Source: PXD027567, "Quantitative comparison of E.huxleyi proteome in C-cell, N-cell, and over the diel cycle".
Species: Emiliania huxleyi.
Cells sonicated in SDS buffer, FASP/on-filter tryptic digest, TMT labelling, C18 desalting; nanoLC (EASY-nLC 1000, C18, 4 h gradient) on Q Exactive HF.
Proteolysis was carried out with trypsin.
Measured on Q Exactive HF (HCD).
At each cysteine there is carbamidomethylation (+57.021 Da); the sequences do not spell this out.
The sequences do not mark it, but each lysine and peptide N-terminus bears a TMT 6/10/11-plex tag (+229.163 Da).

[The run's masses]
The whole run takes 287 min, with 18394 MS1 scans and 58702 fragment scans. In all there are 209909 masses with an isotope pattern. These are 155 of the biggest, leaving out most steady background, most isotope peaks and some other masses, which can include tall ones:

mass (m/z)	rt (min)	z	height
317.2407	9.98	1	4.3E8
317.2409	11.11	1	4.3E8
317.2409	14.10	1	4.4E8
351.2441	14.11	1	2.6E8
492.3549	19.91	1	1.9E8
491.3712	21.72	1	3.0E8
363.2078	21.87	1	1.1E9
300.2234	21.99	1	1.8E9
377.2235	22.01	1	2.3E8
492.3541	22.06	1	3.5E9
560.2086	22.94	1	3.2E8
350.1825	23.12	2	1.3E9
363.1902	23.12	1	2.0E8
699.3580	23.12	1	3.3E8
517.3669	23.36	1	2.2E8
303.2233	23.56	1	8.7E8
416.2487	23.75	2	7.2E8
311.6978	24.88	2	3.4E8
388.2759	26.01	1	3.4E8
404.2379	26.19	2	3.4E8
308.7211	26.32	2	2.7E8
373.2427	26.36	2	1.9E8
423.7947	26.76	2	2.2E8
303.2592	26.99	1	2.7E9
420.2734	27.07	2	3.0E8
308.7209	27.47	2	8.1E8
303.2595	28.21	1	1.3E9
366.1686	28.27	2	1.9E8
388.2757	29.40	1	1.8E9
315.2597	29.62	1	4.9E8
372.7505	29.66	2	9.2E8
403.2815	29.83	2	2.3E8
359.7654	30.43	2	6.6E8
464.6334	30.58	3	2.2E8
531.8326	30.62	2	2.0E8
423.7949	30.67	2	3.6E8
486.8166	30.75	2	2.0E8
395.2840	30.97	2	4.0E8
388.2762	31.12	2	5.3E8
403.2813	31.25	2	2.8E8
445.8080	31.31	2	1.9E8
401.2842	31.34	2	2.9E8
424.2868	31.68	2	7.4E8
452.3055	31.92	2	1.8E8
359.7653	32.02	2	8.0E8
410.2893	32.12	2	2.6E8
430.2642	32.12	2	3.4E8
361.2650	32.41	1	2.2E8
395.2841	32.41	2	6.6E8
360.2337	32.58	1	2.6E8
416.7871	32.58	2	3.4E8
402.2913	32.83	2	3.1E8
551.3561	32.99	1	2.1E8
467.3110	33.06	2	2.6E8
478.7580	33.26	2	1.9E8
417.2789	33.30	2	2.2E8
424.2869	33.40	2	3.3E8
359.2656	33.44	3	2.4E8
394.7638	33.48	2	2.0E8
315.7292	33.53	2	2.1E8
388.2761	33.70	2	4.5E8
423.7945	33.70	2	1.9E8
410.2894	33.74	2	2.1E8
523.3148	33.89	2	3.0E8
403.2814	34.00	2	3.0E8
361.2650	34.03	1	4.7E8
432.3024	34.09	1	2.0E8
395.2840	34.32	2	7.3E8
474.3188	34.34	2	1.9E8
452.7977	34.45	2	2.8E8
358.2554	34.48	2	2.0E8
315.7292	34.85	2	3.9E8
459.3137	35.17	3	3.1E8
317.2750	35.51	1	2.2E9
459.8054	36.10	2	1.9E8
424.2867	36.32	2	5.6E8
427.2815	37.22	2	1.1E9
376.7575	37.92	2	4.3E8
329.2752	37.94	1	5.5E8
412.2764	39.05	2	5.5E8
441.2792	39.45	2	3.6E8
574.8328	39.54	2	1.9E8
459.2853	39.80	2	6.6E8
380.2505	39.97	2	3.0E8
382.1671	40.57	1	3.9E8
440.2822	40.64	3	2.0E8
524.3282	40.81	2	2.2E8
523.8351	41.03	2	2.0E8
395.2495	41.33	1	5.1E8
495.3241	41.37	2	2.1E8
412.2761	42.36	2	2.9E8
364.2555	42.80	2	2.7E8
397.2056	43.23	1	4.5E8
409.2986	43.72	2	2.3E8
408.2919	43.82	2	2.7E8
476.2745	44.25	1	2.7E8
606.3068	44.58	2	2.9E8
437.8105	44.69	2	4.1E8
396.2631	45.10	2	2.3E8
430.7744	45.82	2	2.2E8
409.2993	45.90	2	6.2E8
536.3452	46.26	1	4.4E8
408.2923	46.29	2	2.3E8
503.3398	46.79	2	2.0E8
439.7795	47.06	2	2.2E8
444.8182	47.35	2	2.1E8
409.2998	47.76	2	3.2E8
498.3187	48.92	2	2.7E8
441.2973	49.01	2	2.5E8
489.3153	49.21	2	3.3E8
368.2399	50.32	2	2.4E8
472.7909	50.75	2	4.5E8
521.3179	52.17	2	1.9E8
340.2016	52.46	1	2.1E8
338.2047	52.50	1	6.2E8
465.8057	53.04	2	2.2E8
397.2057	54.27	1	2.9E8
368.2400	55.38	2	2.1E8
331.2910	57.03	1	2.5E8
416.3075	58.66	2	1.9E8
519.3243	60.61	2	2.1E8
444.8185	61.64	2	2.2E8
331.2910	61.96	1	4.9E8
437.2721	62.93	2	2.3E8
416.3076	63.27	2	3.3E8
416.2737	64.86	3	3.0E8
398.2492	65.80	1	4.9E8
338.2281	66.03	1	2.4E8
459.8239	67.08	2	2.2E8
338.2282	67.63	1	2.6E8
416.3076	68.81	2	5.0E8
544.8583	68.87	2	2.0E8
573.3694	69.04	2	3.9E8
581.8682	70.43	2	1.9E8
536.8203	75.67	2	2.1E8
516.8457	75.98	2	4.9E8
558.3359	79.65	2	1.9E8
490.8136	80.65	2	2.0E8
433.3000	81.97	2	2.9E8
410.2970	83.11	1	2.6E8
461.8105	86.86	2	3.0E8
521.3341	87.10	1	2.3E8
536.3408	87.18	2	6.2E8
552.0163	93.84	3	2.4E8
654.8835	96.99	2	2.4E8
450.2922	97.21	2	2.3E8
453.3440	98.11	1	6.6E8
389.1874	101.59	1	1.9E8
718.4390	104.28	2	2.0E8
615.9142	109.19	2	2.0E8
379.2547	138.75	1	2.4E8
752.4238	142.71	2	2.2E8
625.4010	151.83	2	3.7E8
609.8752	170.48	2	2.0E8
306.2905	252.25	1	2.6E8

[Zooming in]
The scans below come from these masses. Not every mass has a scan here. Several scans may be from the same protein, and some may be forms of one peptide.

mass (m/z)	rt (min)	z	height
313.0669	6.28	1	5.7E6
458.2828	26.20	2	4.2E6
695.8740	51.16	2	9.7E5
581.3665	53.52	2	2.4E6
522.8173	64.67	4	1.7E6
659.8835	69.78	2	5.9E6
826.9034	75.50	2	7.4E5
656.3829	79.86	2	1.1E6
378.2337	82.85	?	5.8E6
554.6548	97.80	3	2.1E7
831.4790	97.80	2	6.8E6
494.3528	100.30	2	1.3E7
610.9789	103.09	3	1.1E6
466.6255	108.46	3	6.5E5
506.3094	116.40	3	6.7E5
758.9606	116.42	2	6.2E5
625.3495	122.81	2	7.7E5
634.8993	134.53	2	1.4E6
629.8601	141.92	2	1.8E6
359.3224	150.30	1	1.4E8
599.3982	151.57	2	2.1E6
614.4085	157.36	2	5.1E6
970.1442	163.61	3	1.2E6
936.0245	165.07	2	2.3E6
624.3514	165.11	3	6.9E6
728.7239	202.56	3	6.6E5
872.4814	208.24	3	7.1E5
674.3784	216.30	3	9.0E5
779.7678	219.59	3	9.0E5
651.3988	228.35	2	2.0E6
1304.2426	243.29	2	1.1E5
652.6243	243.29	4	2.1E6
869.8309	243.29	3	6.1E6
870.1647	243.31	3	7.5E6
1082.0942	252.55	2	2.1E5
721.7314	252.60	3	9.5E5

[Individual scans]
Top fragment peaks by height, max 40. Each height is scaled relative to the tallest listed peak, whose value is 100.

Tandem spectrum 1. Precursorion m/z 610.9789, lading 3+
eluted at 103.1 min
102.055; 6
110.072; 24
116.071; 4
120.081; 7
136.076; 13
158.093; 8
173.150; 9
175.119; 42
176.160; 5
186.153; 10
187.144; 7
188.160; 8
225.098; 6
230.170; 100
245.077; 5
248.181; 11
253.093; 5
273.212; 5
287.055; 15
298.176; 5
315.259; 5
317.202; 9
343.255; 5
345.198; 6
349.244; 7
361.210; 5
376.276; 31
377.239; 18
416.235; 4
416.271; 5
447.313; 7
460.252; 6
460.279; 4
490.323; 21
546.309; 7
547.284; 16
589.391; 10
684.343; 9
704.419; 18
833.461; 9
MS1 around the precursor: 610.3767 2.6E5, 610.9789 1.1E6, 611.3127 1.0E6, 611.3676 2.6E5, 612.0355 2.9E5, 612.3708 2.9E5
Fragment annotation:
E immonium 102.055
H immonium 110.072
F immonium 120.081
y1-NH3 158.093
y1 175.119
tag ion 230.170
a1 349.244
b1 377.239
y4 460.252
b2 490.323
y5 547.284
b3 589.391
y6 684.343
b4 704.419
b5 833.461
Best hit: FLVDEAGADHSVADR [0.99]

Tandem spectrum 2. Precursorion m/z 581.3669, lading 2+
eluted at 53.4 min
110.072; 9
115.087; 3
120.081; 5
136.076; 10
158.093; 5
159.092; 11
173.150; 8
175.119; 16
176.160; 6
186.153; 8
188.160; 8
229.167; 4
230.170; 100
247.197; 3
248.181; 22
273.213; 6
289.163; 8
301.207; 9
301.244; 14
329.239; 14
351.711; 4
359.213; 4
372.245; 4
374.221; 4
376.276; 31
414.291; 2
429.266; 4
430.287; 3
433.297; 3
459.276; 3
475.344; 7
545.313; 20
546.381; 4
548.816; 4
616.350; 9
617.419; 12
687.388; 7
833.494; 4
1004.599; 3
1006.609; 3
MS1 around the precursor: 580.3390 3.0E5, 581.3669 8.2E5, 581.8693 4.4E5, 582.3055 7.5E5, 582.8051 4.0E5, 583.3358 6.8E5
Fragment annotation:
tag ion 230.170
a1 301.244
b1 329.239
y1 376.276
b2 430.287
y2 475.344
b3 545.313
y3 546.381
b4 616.350
y4 617.419
b5 687.388
y6 833.494
Best hit: VTDAAVK [0.99]

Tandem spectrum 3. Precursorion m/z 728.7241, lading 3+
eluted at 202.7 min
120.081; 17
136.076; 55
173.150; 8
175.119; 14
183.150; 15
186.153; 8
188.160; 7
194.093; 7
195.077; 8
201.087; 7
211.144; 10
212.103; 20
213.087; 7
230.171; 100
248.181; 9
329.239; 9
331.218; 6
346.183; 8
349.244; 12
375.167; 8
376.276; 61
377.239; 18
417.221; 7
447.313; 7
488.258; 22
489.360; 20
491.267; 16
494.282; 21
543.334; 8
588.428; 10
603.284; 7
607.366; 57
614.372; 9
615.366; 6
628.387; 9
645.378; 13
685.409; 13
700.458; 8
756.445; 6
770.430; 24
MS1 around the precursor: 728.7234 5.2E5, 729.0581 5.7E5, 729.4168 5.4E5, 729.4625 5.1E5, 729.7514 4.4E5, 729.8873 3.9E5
Fragment annotation:
Y immonium 136.076
y1 175.119
tag ion 230.171
b1 331.218
y3 346.183
y4 417.221
y5 488.258
b2 494.282
y6 603.284
b3 607.366
b4 770.430
Best hit: TYLYQTALGLDLDAAGNR [0.99]

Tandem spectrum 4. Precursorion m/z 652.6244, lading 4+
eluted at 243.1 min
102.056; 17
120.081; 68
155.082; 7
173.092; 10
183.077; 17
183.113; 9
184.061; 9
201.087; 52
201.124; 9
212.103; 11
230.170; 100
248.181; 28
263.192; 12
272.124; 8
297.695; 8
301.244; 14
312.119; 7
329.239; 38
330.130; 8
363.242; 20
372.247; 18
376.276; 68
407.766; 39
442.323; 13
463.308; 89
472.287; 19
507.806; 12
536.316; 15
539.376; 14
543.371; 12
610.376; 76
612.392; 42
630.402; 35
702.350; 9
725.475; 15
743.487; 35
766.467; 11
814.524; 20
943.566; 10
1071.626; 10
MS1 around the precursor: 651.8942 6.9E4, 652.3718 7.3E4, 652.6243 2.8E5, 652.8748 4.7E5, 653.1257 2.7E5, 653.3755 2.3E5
Fragment annotation:
E immonium 102.056
F immonium 120.081
int AE-CO 173.092
int AE-H2O 183.077
int SL-H2O 183.113
int AE 201.087
int SL 201.124
tag ion 230.170
int AEA 272.124
a1 301.244
int AEE-H2O 312.119
b1 329.239
int AEE 330.130
y1 376.276
b2 442.323
y2 463.308
b3 543.371
y3 610.376
b4-H2O 612.392
b4 630.402
b5-H2O 725.475
b5 743.487
y5 766.467
b6 814.524
b7 943.566
b9 1071.626
Best hit: VLTSLAEAGVLSAAEEAGVFSK [0.99]

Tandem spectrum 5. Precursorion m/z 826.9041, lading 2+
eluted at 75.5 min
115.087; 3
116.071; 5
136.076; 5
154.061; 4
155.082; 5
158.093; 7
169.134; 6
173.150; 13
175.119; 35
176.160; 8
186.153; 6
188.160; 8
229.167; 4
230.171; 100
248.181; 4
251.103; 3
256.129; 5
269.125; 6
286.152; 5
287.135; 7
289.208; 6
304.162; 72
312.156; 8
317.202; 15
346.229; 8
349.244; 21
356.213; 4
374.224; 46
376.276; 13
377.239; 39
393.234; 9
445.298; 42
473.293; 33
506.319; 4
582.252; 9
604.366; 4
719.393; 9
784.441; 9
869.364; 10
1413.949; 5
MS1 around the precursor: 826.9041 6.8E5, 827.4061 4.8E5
Fragment annotation:
Y immonium 136.076
y1-NH3 158.093
y1 175.119
tag ion 230.171
y2-H2O 286.152
y2-NH3 287.135
a1 289.208
y2 304.162
int PVD 312.156
b1 317.202
a2 346.229
b2-H2O 356.213
b2 374.224
a3 445.298
b3 473.293
y4 582.252
b6 784.441
y7 869.364
Best hit: SGVPVDATDYDER [0.99]

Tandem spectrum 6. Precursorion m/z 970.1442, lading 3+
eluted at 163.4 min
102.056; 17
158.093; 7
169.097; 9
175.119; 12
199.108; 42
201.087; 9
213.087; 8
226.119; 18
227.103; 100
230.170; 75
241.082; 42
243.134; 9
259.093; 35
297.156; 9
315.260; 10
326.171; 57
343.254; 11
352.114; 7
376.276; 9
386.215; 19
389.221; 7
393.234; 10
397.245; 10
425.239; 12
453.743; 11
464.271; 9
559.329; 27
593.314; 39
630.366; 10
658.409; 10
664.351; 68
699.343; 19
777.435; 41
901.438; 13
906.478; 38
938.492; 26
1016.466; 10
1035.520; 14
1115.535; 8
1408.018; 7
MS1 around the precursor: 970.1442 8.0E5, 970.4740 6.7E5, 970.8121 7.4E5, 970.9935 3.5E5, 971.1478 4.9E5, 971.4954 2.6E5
Fragment annotation: no assignments
Best hit: unknown

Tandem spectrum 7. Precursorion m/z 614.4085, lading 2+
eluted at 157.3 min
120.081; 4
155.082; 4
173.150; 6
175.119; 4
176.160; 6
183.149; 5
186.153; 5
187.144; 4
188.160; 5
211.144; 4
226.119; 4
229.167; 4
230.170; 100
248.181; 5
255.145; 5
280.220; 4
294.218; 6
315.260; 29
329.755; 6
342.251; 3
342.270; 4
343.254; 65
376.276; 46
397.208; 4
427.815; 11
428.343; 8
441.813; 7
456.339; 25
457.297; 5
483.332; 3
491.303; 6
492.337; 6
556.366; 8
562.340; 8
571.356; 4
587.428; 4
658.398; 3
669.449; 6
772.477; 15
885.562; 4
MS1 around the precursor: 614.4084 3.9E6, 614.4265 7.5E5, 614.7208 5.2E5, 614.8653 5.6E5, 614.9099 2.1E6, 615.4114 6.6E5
Fragment annotation:
int LP-CO 183.149
int LP 211.144
tag ion 230.170
a1 315.260
b1 343.254
y1 376.276
int PLAD 397.208
a2 428.343
b2 456.339
y2 491.303
y3 562.340
y4-NH3 658.398
y5 772.477
y6 885.562
Best hit: LLPLADK [0.70]; else other [0.30]

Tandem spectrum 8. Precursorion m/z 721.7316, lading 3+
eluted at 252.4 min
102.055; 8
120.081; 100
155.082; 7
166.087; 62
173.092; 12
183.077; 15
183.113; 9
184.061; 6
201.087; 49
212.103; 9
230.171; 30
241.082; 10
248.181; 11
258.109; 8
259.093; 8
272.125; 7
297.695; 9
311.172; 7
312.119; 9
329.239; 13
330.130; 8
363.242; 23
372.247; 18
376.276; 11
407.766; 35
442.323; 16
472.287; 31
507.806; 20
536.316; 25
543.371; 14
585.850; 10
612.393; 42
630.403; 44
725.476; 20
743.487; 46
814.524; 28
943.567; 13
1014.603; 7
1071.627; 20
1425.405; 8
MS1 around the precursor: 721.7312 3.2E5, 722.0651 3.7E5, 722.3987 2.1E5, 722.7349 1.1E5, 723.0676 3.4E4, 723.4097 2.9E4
Compared with scan 4, this peptide measures about 444.30 Da lighter. The peaks in common include scan 4's b1, b2, b3, b4, b5, b6, b7 and b9. Shifted by that mass: that scan's y3 to 166.087 (y1 here).
Fragment annotation:
E immonium 102.055
F immonium 120.081
y1 166.087
int AE-CO 173.092
int AE-H2O 183.077
int AE 201.087
tag ion 230.171
int EE-H2O 241.082
int EAG 258.109
int EE 259.093
int AEA 272.125
int AEE-H2O 312.119
b1 329.239
int AEE 330.130
b2 442.323
b3 543.371
b4-H2O 612.393
b4 630.403
b5-H2O 725.476
b5 743.487
b6 814.524
b7 943.567
b8 1014.603
b9 1071.627
Best hit: VLTSLAEAGVLSAAEEAGVF [0.99]

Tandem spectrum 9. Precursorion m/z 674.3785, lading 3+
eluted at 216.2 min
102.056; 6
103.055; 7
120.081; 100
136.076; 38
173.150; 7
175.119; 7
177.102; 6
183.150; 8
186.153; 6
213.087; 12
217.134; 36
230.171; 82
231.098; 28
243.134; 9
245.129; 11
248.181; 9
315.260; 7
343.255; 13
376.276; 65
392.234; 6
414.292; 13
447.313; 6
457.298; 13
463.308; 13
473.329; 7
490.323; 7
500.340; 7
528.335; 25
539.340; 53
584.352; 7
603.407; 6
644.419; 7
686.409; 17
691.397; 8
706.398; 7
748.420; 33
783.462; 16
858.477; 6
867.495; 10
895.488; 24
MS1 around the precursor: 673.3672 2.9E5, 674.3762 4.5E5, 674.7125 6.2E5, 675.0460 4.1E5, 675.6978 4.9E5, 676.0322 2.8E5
Fragment annotation:
E immonium 102.056
F immonium 120.081
Y immonium 136.076
int ET-H2O 213.087
int PF-CO 217.134
tag ion 230.171
int ET 231.098
int IE 243.134
int PF 245.129
a1 315.260
b1 343.255
y1 376.276
y4^2 392.234
b2 457.298
a3 500.340
b3 528.335
y2 539.340
y3 686.409
b4 691.397
b5 748.420
y4 783.462
a6 867.495
b6 895.488
Best hit: INAYGFIETPFYK [0.99]

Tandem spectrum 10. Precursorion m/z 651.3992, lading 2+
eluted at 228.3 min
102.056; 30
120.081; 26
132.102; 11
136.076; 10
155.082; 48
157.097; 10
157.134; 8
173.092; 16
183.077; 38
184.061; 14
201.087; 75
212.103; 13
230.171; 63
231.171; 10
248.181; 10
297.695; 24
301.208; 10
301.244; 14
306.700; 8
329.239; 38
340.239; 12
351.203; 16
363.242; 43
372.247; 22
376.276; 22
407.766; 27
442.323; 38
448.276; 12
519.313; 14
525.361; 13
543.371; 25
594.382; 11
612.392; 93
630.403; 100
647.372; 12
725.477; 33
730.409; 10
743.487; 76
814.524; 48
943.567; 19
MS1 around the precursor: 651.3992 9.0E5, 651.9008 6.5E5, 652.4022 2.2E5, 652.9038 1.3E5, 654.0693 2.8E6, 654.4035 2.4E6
Compared with scan 8, this peptide measures about 861.39 Da lighter. The peaks in common include that scan's b1, b2, b3, b4, b5, b6 and b7.
Fragment annotation:
E immonium 102.056
y1 132.102
int GV 157.097
int AE-CO 173.092
int AE-H2O 183.077
int AE 201.087
tag ion 230.171
y2 231.171
a1 301.244
b1 329.239
b2 442.323
b3-H2O 525.361
b3 543.371
b4-H2O 612.392
b4 630.403
b5-H2O 725.477
b5 743.487
b6 814.524
b7 943.567
Best hit: VLTSLAEAGVL [0.99]

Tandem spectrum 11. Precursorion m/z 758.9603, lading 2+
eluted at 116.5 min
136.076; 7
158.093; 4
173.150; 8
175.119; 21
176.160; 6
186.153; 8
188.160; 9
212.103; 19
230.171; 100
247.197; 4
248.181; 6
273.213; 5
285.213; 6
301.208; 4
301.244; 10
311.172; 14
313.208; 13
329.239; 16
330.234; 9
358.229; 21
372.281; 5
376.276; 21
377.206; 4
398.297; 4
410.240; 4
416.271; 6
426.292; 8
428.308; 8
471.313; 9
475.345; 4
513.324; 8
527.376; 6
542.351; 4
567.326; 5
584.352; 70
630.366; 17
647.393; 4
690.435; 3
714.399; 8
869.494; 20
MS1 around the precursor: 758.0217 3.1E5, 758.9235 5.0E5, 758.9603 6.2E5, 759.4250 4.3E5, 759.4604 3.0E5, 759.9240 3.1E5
Fragment annotation:
tag ion 230.171
a1 330.234
b1 358.229
y1 376.276
b2 471.313
y2 475.345
b3 542.351
y5 690.435
b5 714.399
Best hit: QLAGDISGAVK [0.99]

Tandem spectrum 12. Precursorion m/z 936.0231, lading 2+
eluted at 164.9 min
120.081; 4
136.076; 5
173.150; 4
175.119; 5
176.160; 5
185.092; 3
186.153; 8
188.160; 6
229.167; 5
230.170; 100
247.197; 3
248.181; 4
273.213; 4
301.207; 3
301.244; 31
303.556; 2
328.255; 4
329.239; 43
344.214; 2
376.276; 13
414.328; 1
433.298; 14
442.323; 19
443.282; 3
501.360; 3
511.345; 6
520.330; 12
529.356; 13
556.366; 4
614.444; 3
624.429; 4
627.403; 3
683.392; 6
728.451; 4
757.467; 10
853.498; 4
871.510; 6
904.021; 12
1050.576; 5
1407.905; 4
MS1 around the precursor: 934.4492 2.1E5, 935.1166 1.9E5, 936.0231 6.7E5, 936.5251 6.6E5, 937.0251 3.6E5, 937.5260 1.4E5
Fragment annotation:
Y immonium 136.076
tag ion 230.170
a1 301.244
b1 329.239
y1 376.276
a2 414.328
y2 433.298
b2 442.323
a3 501.360
b3-H2O 511.345
y3 520.330
b3 529.356
b4-H2O 624.429
y4 683.392
b5 757.467
y6 853.498
b6 871.510
parent-CH4SO^2 904.021
y8-CH4SO 1050.576
Best hit: VLSLDNM[+15.9949]GLYSGK [0.99]

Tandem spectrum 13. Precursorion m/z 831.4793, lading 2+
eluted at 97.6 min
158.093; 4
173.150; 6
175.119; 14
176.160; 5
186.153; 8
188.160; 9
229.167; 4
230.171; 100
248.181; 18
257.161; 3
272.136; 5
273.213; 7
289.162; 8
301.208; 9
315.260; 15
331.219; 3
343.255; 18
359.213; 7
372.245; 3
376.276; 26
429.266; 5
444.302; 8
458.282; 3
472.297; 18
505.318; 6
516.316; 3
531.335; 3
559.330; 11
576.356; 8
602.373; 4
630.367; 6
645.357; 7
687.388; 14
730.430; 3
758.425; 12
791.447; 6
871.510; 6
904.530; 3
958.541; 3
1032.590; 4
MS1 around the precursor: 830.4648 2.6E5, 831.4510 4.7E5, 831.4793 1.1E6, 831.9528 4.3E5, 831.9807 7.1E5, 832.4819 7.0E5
Fragment annotation:
tag ion 230.171
a1 315.260
b1 343.255
y1 376.276
a2 444.302
b2 472.297
y2 505.318
a3 531.335
b3 559.330
y3 576.356
a4 602.373
b4 630.367
b5 687.388
a6 730.430
b6 758.425
y5 791.447
b7 871.510
y6 904.530
b8 958.541
y8 1032.590
Best hit: LESAGAISQAEK [0.99]

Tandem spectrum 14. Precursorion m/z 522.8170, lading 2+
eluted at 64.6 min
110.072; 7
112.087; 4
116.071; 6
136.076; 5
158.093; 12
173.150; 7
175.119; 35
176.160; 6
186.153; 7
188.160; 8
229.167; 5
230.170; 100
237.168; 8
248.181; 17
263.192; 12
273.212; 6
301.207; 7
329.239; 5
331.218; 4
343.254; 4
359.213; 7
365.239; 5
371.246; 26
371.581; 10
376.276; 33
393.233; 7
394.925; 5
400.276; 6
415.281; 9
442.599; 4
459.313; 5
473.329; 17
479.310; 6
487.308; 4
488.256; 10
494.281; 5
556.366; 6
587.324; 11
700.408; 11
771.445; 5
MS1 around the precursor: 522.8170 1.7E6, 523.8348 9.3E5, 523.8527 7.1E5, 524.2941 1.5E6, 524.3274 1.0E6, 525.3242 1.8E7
Fragment annotation:
R-NH3 immonium 112.087
y1-NH3 158.093
y1 175.119
tag ion 230.170
a1 331.218
b1 359.213
b2 488.256
b3 587.324
b4 700.408
b5 771.445
Best hit: EEVLAVR [0.85]; else other [0.15]

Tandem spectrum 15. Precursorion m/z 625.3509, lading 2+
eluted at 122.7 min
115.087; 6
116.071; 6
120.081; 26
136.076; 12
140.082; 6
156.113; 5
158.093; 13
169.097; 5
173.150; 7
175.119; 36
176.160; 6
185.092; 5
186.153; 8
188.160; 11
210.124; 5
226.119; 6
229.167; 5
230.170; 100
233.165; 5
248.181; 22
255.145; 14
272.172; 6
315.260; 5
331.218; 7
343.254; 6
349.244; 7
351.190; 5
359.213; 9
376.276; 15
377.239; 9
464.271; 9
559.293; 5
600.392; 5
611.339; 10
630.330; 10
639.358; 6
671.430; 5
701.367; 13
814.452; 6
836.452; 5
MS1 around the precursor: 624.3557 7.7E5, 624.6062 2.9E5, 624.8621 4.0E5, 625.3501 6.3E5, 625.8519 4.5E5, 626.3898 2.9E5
Fragment annotation:
F immonium 120.081
y1-NH3 158.093
y1 175.119
int PAG 226.119
tag ion 230.170
y2-NH3 255.145
y2 272.172
a1 349.244
b1 377.239
b2 464.271
b3 611.339
y7 639.358
b6 836.452
Best hit: FSFPAGAAPR [0.99]

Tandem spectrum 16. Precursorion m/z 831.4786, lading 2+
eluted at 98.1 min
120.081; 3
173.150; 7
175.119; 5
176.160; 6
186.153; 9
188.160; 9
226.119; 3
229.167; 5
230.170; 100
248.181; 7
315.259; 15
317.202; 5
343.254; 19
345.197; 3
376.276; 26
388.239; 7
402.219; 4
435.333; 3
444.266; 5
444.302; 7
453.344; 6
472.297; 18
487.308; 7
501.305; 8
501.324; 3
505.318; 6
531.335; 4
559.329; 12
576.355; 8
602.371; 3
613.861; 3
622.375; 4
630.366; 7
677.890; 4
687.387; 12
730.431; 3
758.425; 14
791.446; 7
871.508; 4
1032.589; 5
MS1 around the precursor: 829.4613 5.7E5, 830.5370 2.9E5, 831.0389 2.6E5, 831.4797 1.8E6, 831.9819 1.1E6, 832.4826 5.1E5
Same precursor as scan 13. Recurring here: scan 13's b5, b6, b7, y1, y2, y3, y5 and y8.
Fragment annotation:
tag ion 230.170
a1 315.259
b1 343.254
y1 376.276
a2 444.302
b2 472.297
y2-H2O 487.308
y2 505.318
a3 531.335
b3 559.329
y3 576.355
a4 602.371
b4 630.366
b5 687.387
a6 730.431
b6 758.425
y5 791.446
b7 871.508
y8 1032.589
Best hit: LESAGAISQAEK [0.99]

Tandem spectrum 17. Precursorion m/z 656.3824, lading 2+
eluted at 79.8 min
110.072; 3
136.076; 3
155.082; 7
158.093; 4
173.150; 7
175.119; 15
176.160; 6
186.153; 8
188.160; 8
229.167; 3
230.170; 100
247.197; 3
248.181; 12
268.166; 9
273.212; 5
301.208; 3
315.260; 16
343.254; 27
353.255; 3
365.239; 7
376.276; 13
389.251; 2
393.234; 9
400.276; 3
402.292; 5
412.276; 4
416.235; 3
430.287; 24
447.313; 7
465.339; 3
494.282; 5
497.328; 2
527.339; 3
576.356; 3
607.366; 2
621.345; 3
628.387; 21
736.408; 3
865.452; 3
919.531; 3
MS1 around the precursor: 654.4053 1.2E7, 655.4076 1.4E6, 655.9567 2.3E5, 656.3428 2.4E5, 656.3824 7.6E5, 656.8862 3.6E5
Fragment annotation:
Y immonium 136.076
tag ion 230.170
a1 365.239
y1 376.276
b1 393.234
y2-NH3 430.287
y2 447.313
b2 494.282
y3 576.356
b3 607.366
b4 736.408
b5 865.452
y6 919.531
Best hit: YTLEEAK [0.99]

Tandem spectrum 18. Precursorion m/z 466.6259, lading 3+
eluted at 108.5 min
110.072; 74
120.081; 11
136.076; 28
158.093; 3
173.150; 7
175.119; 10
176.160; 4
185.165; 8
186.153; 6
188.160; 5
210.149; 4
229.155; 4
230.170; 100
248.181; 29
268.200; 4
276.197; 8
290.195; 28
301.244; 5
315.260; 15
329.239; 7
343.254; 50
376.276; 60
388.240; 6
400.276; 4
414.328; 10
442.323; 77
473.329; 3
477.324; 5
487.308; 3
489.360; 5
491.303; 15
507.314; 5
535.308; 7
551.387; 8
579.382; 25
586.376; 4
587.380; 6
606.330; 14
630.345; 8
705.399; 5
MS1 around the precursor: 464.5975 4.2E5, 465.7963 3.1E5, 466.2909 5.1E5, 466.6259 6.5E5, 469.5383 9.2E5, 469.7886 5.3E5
Fragment annotation:
H immonium 110.072
tag ion 230.170
b3^2 290.195
a1 315.260
b1 343.254
y1 376.276
a2 414.328
b2 442.323
y2 491.303
a3 551.387
b3 579.382
y3 606.330
y4 705.399
Best hit: LVHLVDDK picked at isotope +1 [0.99]

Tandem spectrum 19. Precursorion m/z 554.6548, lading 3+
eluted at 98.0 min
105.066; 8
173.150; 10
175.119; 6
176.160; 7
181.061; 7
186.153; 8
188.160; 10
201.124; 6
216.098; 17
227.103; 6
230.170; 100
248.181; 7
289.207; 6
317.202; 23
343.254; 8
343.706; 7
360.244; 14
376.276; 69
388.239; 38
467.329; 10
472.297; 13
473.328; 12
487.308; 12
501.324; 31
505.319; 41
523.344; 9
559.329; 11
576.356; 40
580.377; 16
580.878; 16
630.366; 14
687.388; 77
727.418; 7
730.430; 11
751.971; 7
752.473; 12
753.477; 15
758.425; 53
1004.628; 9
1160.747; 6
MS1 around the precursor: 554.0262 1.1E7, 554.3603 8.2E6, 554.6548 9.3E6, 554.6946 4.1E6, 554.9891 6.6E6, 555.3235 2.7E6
Same neutral mass as scan 16, in a different charge state and at about the same time. Shared peaks include scan 16's b2, b3, b4, b5, b6, y1, y2 and y3.
Fragment annotation:
int IS 201.124
int SQ 216.098
tag ion 230.170
b1 343.254
y4-H2O^2 343.706
y1 376.276
b2 472.297
y2-H2O 487.308
y2 505.319
b3 559.329
y3 576.356
b4 630.366
b5 687.388
a6 730.430
b6 758.425
Best hit: LESAGAISQAEK [0.99]

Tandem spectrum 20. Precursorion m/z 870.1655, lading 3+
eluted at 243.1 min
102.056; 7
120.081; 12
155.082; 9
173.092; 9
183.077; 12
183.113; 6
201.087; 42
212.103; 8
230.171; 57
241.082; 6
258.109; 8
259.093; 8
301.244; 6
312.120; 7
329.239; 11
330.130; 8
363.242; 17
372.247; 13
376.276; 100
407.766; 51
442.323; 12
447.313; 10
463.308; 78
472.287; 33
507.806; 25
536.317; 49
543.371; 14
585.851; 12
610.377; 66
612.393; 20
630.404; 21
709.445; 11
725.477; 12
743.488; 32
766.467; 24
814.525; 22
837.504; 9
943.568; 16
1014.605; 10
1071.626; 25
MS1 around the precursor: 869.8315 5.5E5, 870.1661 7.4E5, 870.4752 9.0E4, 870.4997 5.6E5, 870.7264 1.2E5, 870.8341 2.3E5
Fragment annotation:
E immonium 102.056
F immonium 120.081
int AE-CO 173.092
int AE-H2O 183.077
int AE 201.087
tag ion 230.171
int EE-H2O 241.082
int EAG 258.109
int EE 259.093
a1 301.244
int AEE-H2O 312.120
b1 329.239
int AEE 330.130
y1 376.276
b2 442.323
y2 463.308
b3 543.371
y3 610.377
b4-H2O 612.393
b4 630.404
y4 709.445
b5-H2O 725.477
b5 743.488
y5 766.467
b6 814.525
y6 837.504
b7 943.568
b8 1014.605
b9 1071.626
Best hit: VLTSLAEAGVLSAAEEAGVFSK picked at isotope +1 [0.99]

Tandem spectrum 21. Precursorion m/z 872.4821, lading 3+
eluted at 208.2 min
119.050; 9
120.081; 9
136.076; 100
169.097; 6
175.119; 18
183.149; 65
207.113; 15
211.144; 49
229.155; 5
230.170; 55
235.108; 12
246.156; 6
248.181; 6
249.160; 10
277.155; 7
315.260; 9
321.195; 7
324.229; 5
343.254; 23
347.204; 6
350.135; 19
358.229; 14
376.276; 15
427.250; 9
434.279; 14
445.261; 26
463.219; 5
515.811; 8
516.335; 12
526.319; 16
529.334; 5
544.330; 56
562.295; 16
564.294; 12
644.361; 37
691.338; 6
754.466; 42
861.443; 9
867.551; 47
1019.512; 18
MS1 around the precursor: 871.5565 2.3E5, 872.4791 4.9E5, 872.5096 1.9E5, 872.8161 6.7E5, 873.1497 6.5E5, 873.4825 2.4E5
Fragment annotation:
Y immonium 136.076
int AP 169.097
y1 175.119
int PL-CO 183.149
int YA-CO 207.113
int PL 211.144
tag ion 230.170
int YA 235.108
y2 246.156
int LY-CO 249.160
int LY 277.155
int PLL 324.229
y3 347.204
int YAD 350.135
b1 358.229
b2-H2O 427.250
b2 445.261
int LYAD 463.219
a3 516.335
b3-H2O 526.319
b3 544.330
y5 562.295
y6 691.338
b5 754.466
y8 861.443
b6 867.551
y10 1019.512
Best hit: QSVPLLYADAPLVGTGLESQTAR [0.99]

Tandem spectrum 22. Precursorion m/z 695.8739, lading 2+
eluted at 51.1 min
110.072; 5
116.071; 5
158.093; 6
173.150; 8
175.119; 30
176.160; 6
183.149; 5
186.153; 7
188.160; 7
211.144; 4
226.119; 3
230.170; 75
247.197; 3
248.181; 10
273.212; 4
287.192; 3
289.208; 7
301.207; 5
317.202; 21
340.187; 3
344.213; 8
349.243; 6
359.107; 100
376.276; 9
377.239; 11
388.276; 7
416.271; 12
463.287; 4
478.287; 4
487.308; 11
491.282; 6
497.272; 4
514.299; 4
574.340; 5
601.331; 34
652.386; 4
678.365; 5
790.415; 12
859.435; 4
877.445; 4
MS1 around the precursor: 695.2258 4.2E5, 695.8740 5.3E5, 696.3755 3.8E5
Fragment annotation:
y1-NH3 158.093
y1 175.119
tag ion 230.170
a1 289.208
b1 317.202
int PLE 340.187
a2 388.276
b2 416.271
b3 487.308
y4-NH3 497.272
y4 514.299
b4 574.340
y5 601.331
b6 790.415
b7-H2O 859.435
b7 877.445
Best hit: SVASTDSPLER [0.99]

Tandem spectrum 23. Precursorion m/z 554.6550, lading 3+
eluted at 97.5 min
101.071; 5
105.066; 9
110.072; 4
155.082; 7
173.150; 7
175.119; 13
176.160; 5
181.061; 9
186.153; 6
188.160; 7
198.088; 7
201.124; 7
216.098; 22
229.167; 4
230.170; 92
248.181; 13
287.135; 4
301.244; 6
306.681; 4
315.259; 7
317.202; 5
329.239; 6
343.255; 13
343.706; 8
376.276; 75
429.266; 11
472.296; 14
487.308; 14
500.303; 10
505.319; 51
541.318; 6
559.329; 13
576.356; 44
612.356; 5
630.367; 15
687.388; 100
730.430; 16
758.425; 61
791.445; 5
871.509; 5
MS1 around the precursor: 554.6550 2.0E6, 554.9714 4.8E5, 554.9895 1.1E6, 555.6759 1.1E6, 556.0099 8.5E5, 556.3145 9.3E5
Same neutral mass as scan 16, in a different charge state. The peaks in common include scan 16's b4, b5, b6, b7, y1, y2, y3 and y5.
Fragment annotation:
Q immonium 101.071
int SQ-H2O 198.088
int IS 201.124
int SQ 216.098
tag ion 230.170
int SQA 287.135
a1 315.259
b1 343.255
y4-H2O^2 343.706
y1 376.276
b2 472.296
y2-H2O 487.308
y2 505.319
b3-H2O 541.318
b3 559.329
y3 576.356
b4-H2O 612.356
b4 630.367
b5 687.388
a6 730.430
b6 758.425
y5 791.445
b7 871.509
Best hit: LESAGAISQAEK [0.99]

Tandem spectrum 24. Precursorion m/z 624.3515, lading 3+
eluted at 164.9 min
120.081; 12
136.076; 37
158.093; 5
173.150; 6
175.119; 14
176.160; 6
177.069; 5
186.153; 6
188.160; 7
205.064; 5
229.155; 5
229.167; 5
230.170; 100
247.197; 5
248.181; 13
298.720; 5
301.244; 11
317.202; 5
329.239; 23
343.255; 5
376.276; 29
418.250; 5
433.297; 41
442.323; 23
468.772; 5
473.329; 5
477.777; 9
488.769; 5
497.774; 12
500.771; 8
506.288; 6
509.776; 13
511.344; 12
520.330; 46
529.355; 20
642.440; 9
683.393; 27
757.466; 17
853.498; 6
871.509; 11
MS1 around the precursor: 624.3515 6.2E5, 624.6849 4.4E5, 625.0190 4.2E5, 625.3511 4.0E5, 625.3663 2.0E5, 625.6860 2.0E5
Same neutral mass as scan 12, in a different charge state and at about the same time. Shared peaks include that scan's b3, b5, b6, y1, y2, y3, y4 and y6.
Fragment annotation:
Y immonium 136.076
int M[+15.9949]G-CO 177.069
int M[+15.9949]G 205.064
tag ion 230.170
a1 301.244
b1 329.239
y1 376.276
y6-H2O^2 418.250
y2 433.297
b2 442.323
y7-CH4SO^2 468.772
y7^2 500.771
b3-H2O 511.344
y3 520.330
b3 529.355
b4 642.440
y4 683.393
b5 757.466
y6 853.498
b6 871.509
Best hit: VLSLDNM[+15.9949]GLYSGK [0.99]

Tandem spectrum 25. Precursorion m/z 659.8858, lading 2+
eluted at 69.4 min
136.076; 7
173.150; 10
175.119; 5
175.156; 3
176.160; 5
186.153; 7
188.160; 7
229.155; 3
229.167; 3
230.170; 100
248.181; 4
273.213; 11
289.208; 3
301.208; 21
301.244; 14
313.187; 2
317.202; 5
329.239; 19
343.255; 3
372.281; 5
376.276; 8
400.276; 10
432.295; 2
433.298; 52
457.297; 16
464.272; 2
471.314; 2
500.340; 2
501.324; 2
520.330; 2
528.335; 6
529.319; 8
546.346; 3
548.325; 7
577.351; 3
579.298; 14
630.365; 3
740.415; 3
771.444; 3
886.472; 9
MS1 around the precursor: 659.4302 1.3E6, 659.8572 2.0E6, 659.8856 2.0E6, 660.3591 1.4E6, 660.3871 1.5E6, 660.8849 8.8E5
Fragment annotation:
tag ion 230.170
a1 273.213
b1 301.208
y1 376.276
y2 433.298
a3 501.324
b3 529.319
y3 548.325
b5 771.444
b6 886.472
Best hit: ALDELDGK [0.70]; else other [0.30]
Looks chimeric with: SFDYGSGK (2+), giving b2 464.272, y3 520.330, y4 577.351, b3 579.298, y5 740.415

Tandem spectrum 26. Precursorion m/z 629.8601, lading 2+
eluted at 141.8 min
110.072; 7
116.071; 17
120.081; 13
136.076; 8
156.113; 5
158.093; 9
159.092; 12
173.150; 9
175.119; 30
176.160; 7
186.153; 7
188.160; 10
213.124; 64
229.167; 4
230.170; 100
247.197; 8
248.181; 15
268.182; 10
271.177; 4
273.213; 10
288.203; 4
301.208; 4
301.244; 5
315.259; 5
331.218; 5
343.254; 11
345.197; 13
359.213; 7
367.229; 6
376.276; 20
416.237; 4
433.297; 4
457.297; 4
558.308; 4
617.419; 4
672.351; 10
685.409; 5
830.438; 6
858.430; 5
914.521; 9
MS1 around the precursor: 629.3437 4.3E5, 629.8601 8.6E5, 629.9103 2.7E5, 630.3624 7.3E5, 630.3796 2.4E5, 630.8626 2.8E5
Fragment annotation:
y1-NH3 158.093
W immonium 159.092
y1 175.119
tag ion 230.170
y2-NH3 271.177
y2 288.203
b1 345.197
b3 558.308
b5 672.351
a6 830.438
b6 858.430
y8 914.521
Best hit: DVNGGWLLR [0.99]

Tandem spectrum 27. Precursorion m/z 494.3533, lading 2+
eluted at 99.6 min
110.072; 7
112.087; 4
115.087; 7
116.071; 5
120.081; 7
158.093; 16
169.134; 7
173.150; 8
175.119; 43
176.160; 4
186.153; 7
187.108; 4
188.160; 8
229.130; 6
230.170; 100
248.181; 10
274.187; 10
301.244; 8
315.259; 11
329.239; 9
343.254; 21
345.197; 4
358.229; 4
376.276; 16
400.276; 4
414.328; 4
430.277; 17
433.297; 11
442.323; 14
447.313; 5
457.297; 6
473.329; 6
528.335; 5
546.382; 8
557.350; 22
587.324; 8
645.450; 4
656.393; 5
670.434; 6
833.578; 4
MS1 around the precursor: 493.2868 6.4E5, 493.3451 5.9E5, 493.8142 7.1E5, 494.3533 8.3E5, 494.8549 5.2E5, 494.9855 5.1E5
Fragment annotation: no assignments
Best hit: none found

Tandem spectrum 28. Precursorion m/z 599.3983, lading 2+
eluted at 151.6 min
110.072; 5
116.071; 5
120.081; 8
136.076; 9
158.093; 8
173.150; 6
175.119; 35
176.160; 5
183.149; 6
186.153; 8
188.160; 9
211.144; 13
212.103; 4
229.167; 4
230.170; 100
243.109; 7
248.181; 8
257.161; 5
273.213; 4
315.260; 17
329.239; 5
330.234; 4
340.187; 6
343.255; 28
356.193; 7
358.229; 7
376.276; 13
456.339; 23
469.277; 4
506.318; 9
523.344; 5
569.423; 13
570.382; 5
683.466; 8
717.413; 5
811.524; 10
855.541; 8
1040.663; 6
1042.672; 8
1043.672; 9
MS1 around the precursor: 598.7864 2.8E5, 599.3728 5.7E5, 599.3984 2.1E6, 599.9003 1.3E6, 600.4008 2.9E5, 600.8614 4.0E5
Fragment annotation:
y1-NH3 158.093
y1 175.119
tag ion 230.170
y2-NH3 257.161
a1 315.260
b1 343.255
int INQ 356.193
b2 456.339
int IINQ 469.277
b3 569.423
b4 683.466
b5 811.524
y7 855.541
Best hit: IIINQIVR [0.99]

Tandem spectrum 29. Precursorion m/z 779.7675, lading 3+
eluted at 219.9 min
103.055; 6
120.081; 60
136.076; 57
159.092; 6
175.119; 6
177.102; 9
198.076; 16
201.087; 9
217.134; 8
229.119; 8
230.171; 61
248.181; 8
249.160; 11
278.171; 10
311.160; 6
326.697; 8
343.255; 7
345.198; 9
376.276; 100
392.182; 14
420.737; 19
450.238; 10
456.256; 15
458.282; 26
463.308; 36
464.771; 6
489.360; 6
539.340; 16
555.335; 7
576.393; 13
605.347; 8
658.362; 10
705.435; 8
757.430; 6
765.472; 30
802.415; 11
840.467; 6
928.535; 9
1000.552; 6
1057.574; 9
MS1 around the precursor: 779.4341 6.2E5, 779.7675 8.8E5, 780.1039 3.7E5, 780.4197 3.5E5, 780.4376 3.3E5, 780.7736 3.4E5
Fragment annotation:
Y immonium 136.076
tag ion 230.171
b1 345.198
y1 376.276
int YLD 392.182
b2 458.282
y2 539.340
b3 555.335
b5 765.472
b6 928.535
Best hit: DLPPIYLDAIAEEQYK picked at isotope +1 [0.90]

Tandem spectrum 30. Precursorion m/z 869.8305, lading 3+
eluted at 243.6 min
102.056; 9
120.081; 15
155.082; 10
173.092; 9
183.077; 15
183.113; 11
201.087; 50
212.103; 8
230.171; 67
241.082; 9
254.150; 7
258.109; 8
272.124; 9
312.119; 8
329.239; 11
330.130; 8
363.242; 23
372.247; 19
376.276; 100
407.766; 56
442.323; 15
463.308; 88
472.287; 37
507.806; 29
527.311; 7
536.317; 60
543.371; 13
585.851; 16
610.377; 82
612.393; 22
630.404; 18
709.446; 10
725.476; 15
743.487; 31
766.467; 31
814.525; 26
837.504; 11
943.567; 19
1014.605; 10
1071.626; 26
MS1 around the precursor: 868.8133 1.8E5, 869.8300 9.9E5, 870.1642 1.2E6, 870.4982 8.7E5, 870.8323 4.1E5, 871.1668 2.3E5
Same neutral mass as scan 4, in a different charge state and at about the same time. The peaks in common include that scan's b5, b6, b7, b9, y1, y2, y3 and y5.
Fragment annotation:
E immonium 102.056
F immonium 120.081
int AE-CO 173.092
int AE-H2O 183.077
int AE 201.087
tag ion 230.171
int EAG 258.109
int AEA 272.124
int AEE-H2O 312.119
b1 329.239
int AEE 330.130
y1 376.276
b2 442.323
y2 463.308
b3 543.371
y3 610.377
b4-H2O 612.393
b4 630.404
y4 709.446
b5-H2O 725.476
b5 743.487
y5 766.467
b6 814.525
y6 837.504
b7 943.567
b8 1014.605
b9 1071.626
Best hit: VLTSLAEAGVLSAAEEAGVFSK [0.99]

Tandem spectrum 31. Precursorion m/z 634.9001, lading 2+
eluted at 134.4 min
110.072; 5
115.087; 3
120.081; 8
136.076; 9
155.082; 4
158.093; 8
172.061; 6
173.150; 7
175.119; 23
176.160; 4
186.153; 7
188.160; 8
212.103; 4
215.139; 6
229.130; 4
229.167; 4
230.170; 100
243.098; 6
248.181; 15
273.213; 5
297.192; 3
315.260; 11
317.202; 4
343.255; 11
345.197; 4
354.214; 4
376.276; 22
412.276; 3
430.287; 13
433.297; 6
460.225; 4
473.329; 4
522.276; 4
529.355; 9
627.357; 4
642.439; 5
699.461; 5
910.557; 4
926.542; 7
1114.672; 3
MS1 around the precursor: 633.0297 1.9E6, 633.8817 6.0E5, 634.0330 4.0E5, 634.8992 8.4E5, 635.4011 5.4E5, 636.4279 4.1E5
Fragment annotation:
y1-NH3 158.093
y1 175.119
int GPG 212.103
y2-NH3 229.130
tag ion 230.170
a1 315.260
b1 343.255
b2-H2O 412.276
b2 430.287
b3 529.355
y7 627.357
b4 642.439
b5 699.461
b8 910.557
y10 926.542
Best hit: ISVLGPGGIAR [0.99]

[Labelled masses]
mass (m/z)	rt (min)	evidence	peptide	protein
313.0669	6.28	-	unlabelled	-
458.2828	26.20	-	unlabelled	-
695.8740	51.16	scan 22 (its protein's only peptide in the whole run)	SVASTDSPLER	Uncharacterized protein (R1C390) (rests on one peptide)
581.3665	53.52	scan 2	VTDAAVK	non-specific serine/threonine protein kinase (R1DFC4)
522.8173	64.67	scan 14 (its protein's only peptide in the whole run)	EEVLAVR	WD40 repeat-containing protein (R1FWQ4) (rests on one peptide)
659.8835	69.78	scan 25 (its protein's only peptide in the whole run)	ALDELDGK (uncertain)	CHK kinase-like domain-containing protein (A0A7S3RNP3), if the peptide is right (rests on one peptide)
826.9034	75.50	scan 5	SGVPVDATDYDER	non-specific serine/threonine protein kinase (R1DFC4)
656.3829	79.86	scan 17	YTLEEAK	rpoB
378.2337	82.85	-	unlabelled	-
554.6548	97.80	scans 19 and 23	LESAGAISQAEK	CNNM transmembrane domain-containing protein (A0A7S3WK05)
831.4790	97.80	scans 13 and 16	LESAGAISQAEK	CNNM transmembrane domain-containing protein (A0A7S3WK05)
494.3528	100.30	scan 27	unlabelled	-
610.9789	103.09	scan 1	FLVDEAGADHSVADR	non-specific serine/threonine protein kinase (R1DFC4)
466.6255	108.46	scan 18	LVHLVDDK picked at isotope +1	rpoB
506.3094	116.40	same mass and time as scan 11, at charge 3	QLAGDISGAVK	non-specific serine/threonine protein kinase (R1DFC4)
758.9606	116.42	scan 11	QLAGDISGAVK	non-specific serine/threonine protein kinase (R1DFC4)
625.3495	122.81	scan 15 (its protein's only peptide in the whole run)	FSFPAGAAPR	NAD(P)-binding domain-containing protein (R1FSW2) (rests on one peptide)
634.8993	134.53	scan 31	ISVLGPGGIAR	rpoB
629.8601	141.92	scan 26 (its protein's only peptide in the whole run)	DVNGGWLLR	cob (rests on one peptide)
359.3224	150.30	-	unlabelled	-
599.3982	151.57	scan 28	IIINQIVR	rpoB
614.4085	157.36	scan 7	LLPLADK (uncertain)	CNNM transmembrane domain-containing protein (A0A7S3WK05), if the peptide is right
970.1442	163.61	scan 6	unlabelled	-
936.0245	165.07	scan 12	VLSLDNM[+15.9949]GLYSGK	CNNM transmembrane domain-containing protein (A0A7S3WK05)
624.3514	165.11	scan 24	VLSLDNM[+15.9949]GLYSGK	CNNM transmembrane domain-containing protein (A0A7S3WK05)
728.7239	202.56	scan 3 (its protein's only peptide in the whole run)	TYLYQTALGLDLDAAGNR	Long-chain specific acyl-CoA dehydrogenase (R1CF07) (rests on one peptide)
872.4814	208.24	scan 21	QSVPLLYADAPLVGTGLESQTAR	rpoB
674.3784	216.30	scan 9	INAYGFIETPFYK	rpoB
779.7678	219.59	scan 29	DLPPIYLDAIAEEQYK picked at isotope +1	rpoB
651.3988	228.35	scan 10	VLTSLAEAGVL	CNNM transmembrane domain-containing protein (A0A7S3WK05)
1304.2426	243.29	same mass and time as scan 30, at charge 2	VLTSLAEAGVLSAAEEAGVFSK	CNNM transmembrane domain-containing protein (A0A7S3WK05)
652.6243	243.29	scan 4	VLTSLAEAGVLSAAEEAGVFSK	CNNM transmembrane domain-containing protein (A0A7S3WK05)
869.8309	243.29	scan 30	VLTSLAEAGVLSAAEEAGVFSK	CNNM transmembrane domain-containing protein (A0A7S3WK05)
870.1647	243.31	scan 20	VLTSLAEAGVLSAAEEAGVFSK picked at isotope +1	CNNM transmembrane domain-containing protein (A0A7S3WK05)
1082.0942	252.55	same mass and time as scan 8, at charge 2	VLTSLAEAGVLSAAEEAGVF	CNNM transmembrane domain-containing protein (A0A7S3WK05)
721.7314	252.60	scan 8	VLTSLAEAGVLSAAEEAGVF	CNNM transmembrane domain-containing protein (A0A7S3WK05)

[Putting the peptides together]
- Scans 1, 2, 5 and 11: 4 peptides of non-specific serine/threonine protein kinase (EMIHUDRAFT_453310, R1DFC4). These scans cover residues 11-21, 409-415, 427-439 and 580-594 of its 853 residues.
- Scans 4, 8, 10, 12, 13, 16, 19, 20, 23, 24 and 30: 5 peptides of CNNM transmembrane domain-containing protein (EHUX00137_LOCUS25544, A0A7S3WK05). These scans cover residues 44-56 and 74-107 of its 189 residues. Scan 7 may belong here too.
- Scans 9, 17, 18, 21, 28, 29 and 31: 7 peptides of DNA-directed RNA polymerase subunit beta (rpoB, Q4G3A7). These scans cover residues 65-71, 122-129, 388-398, 439-451, 460-475, 548-570 and 947-954 of its 1093 residues.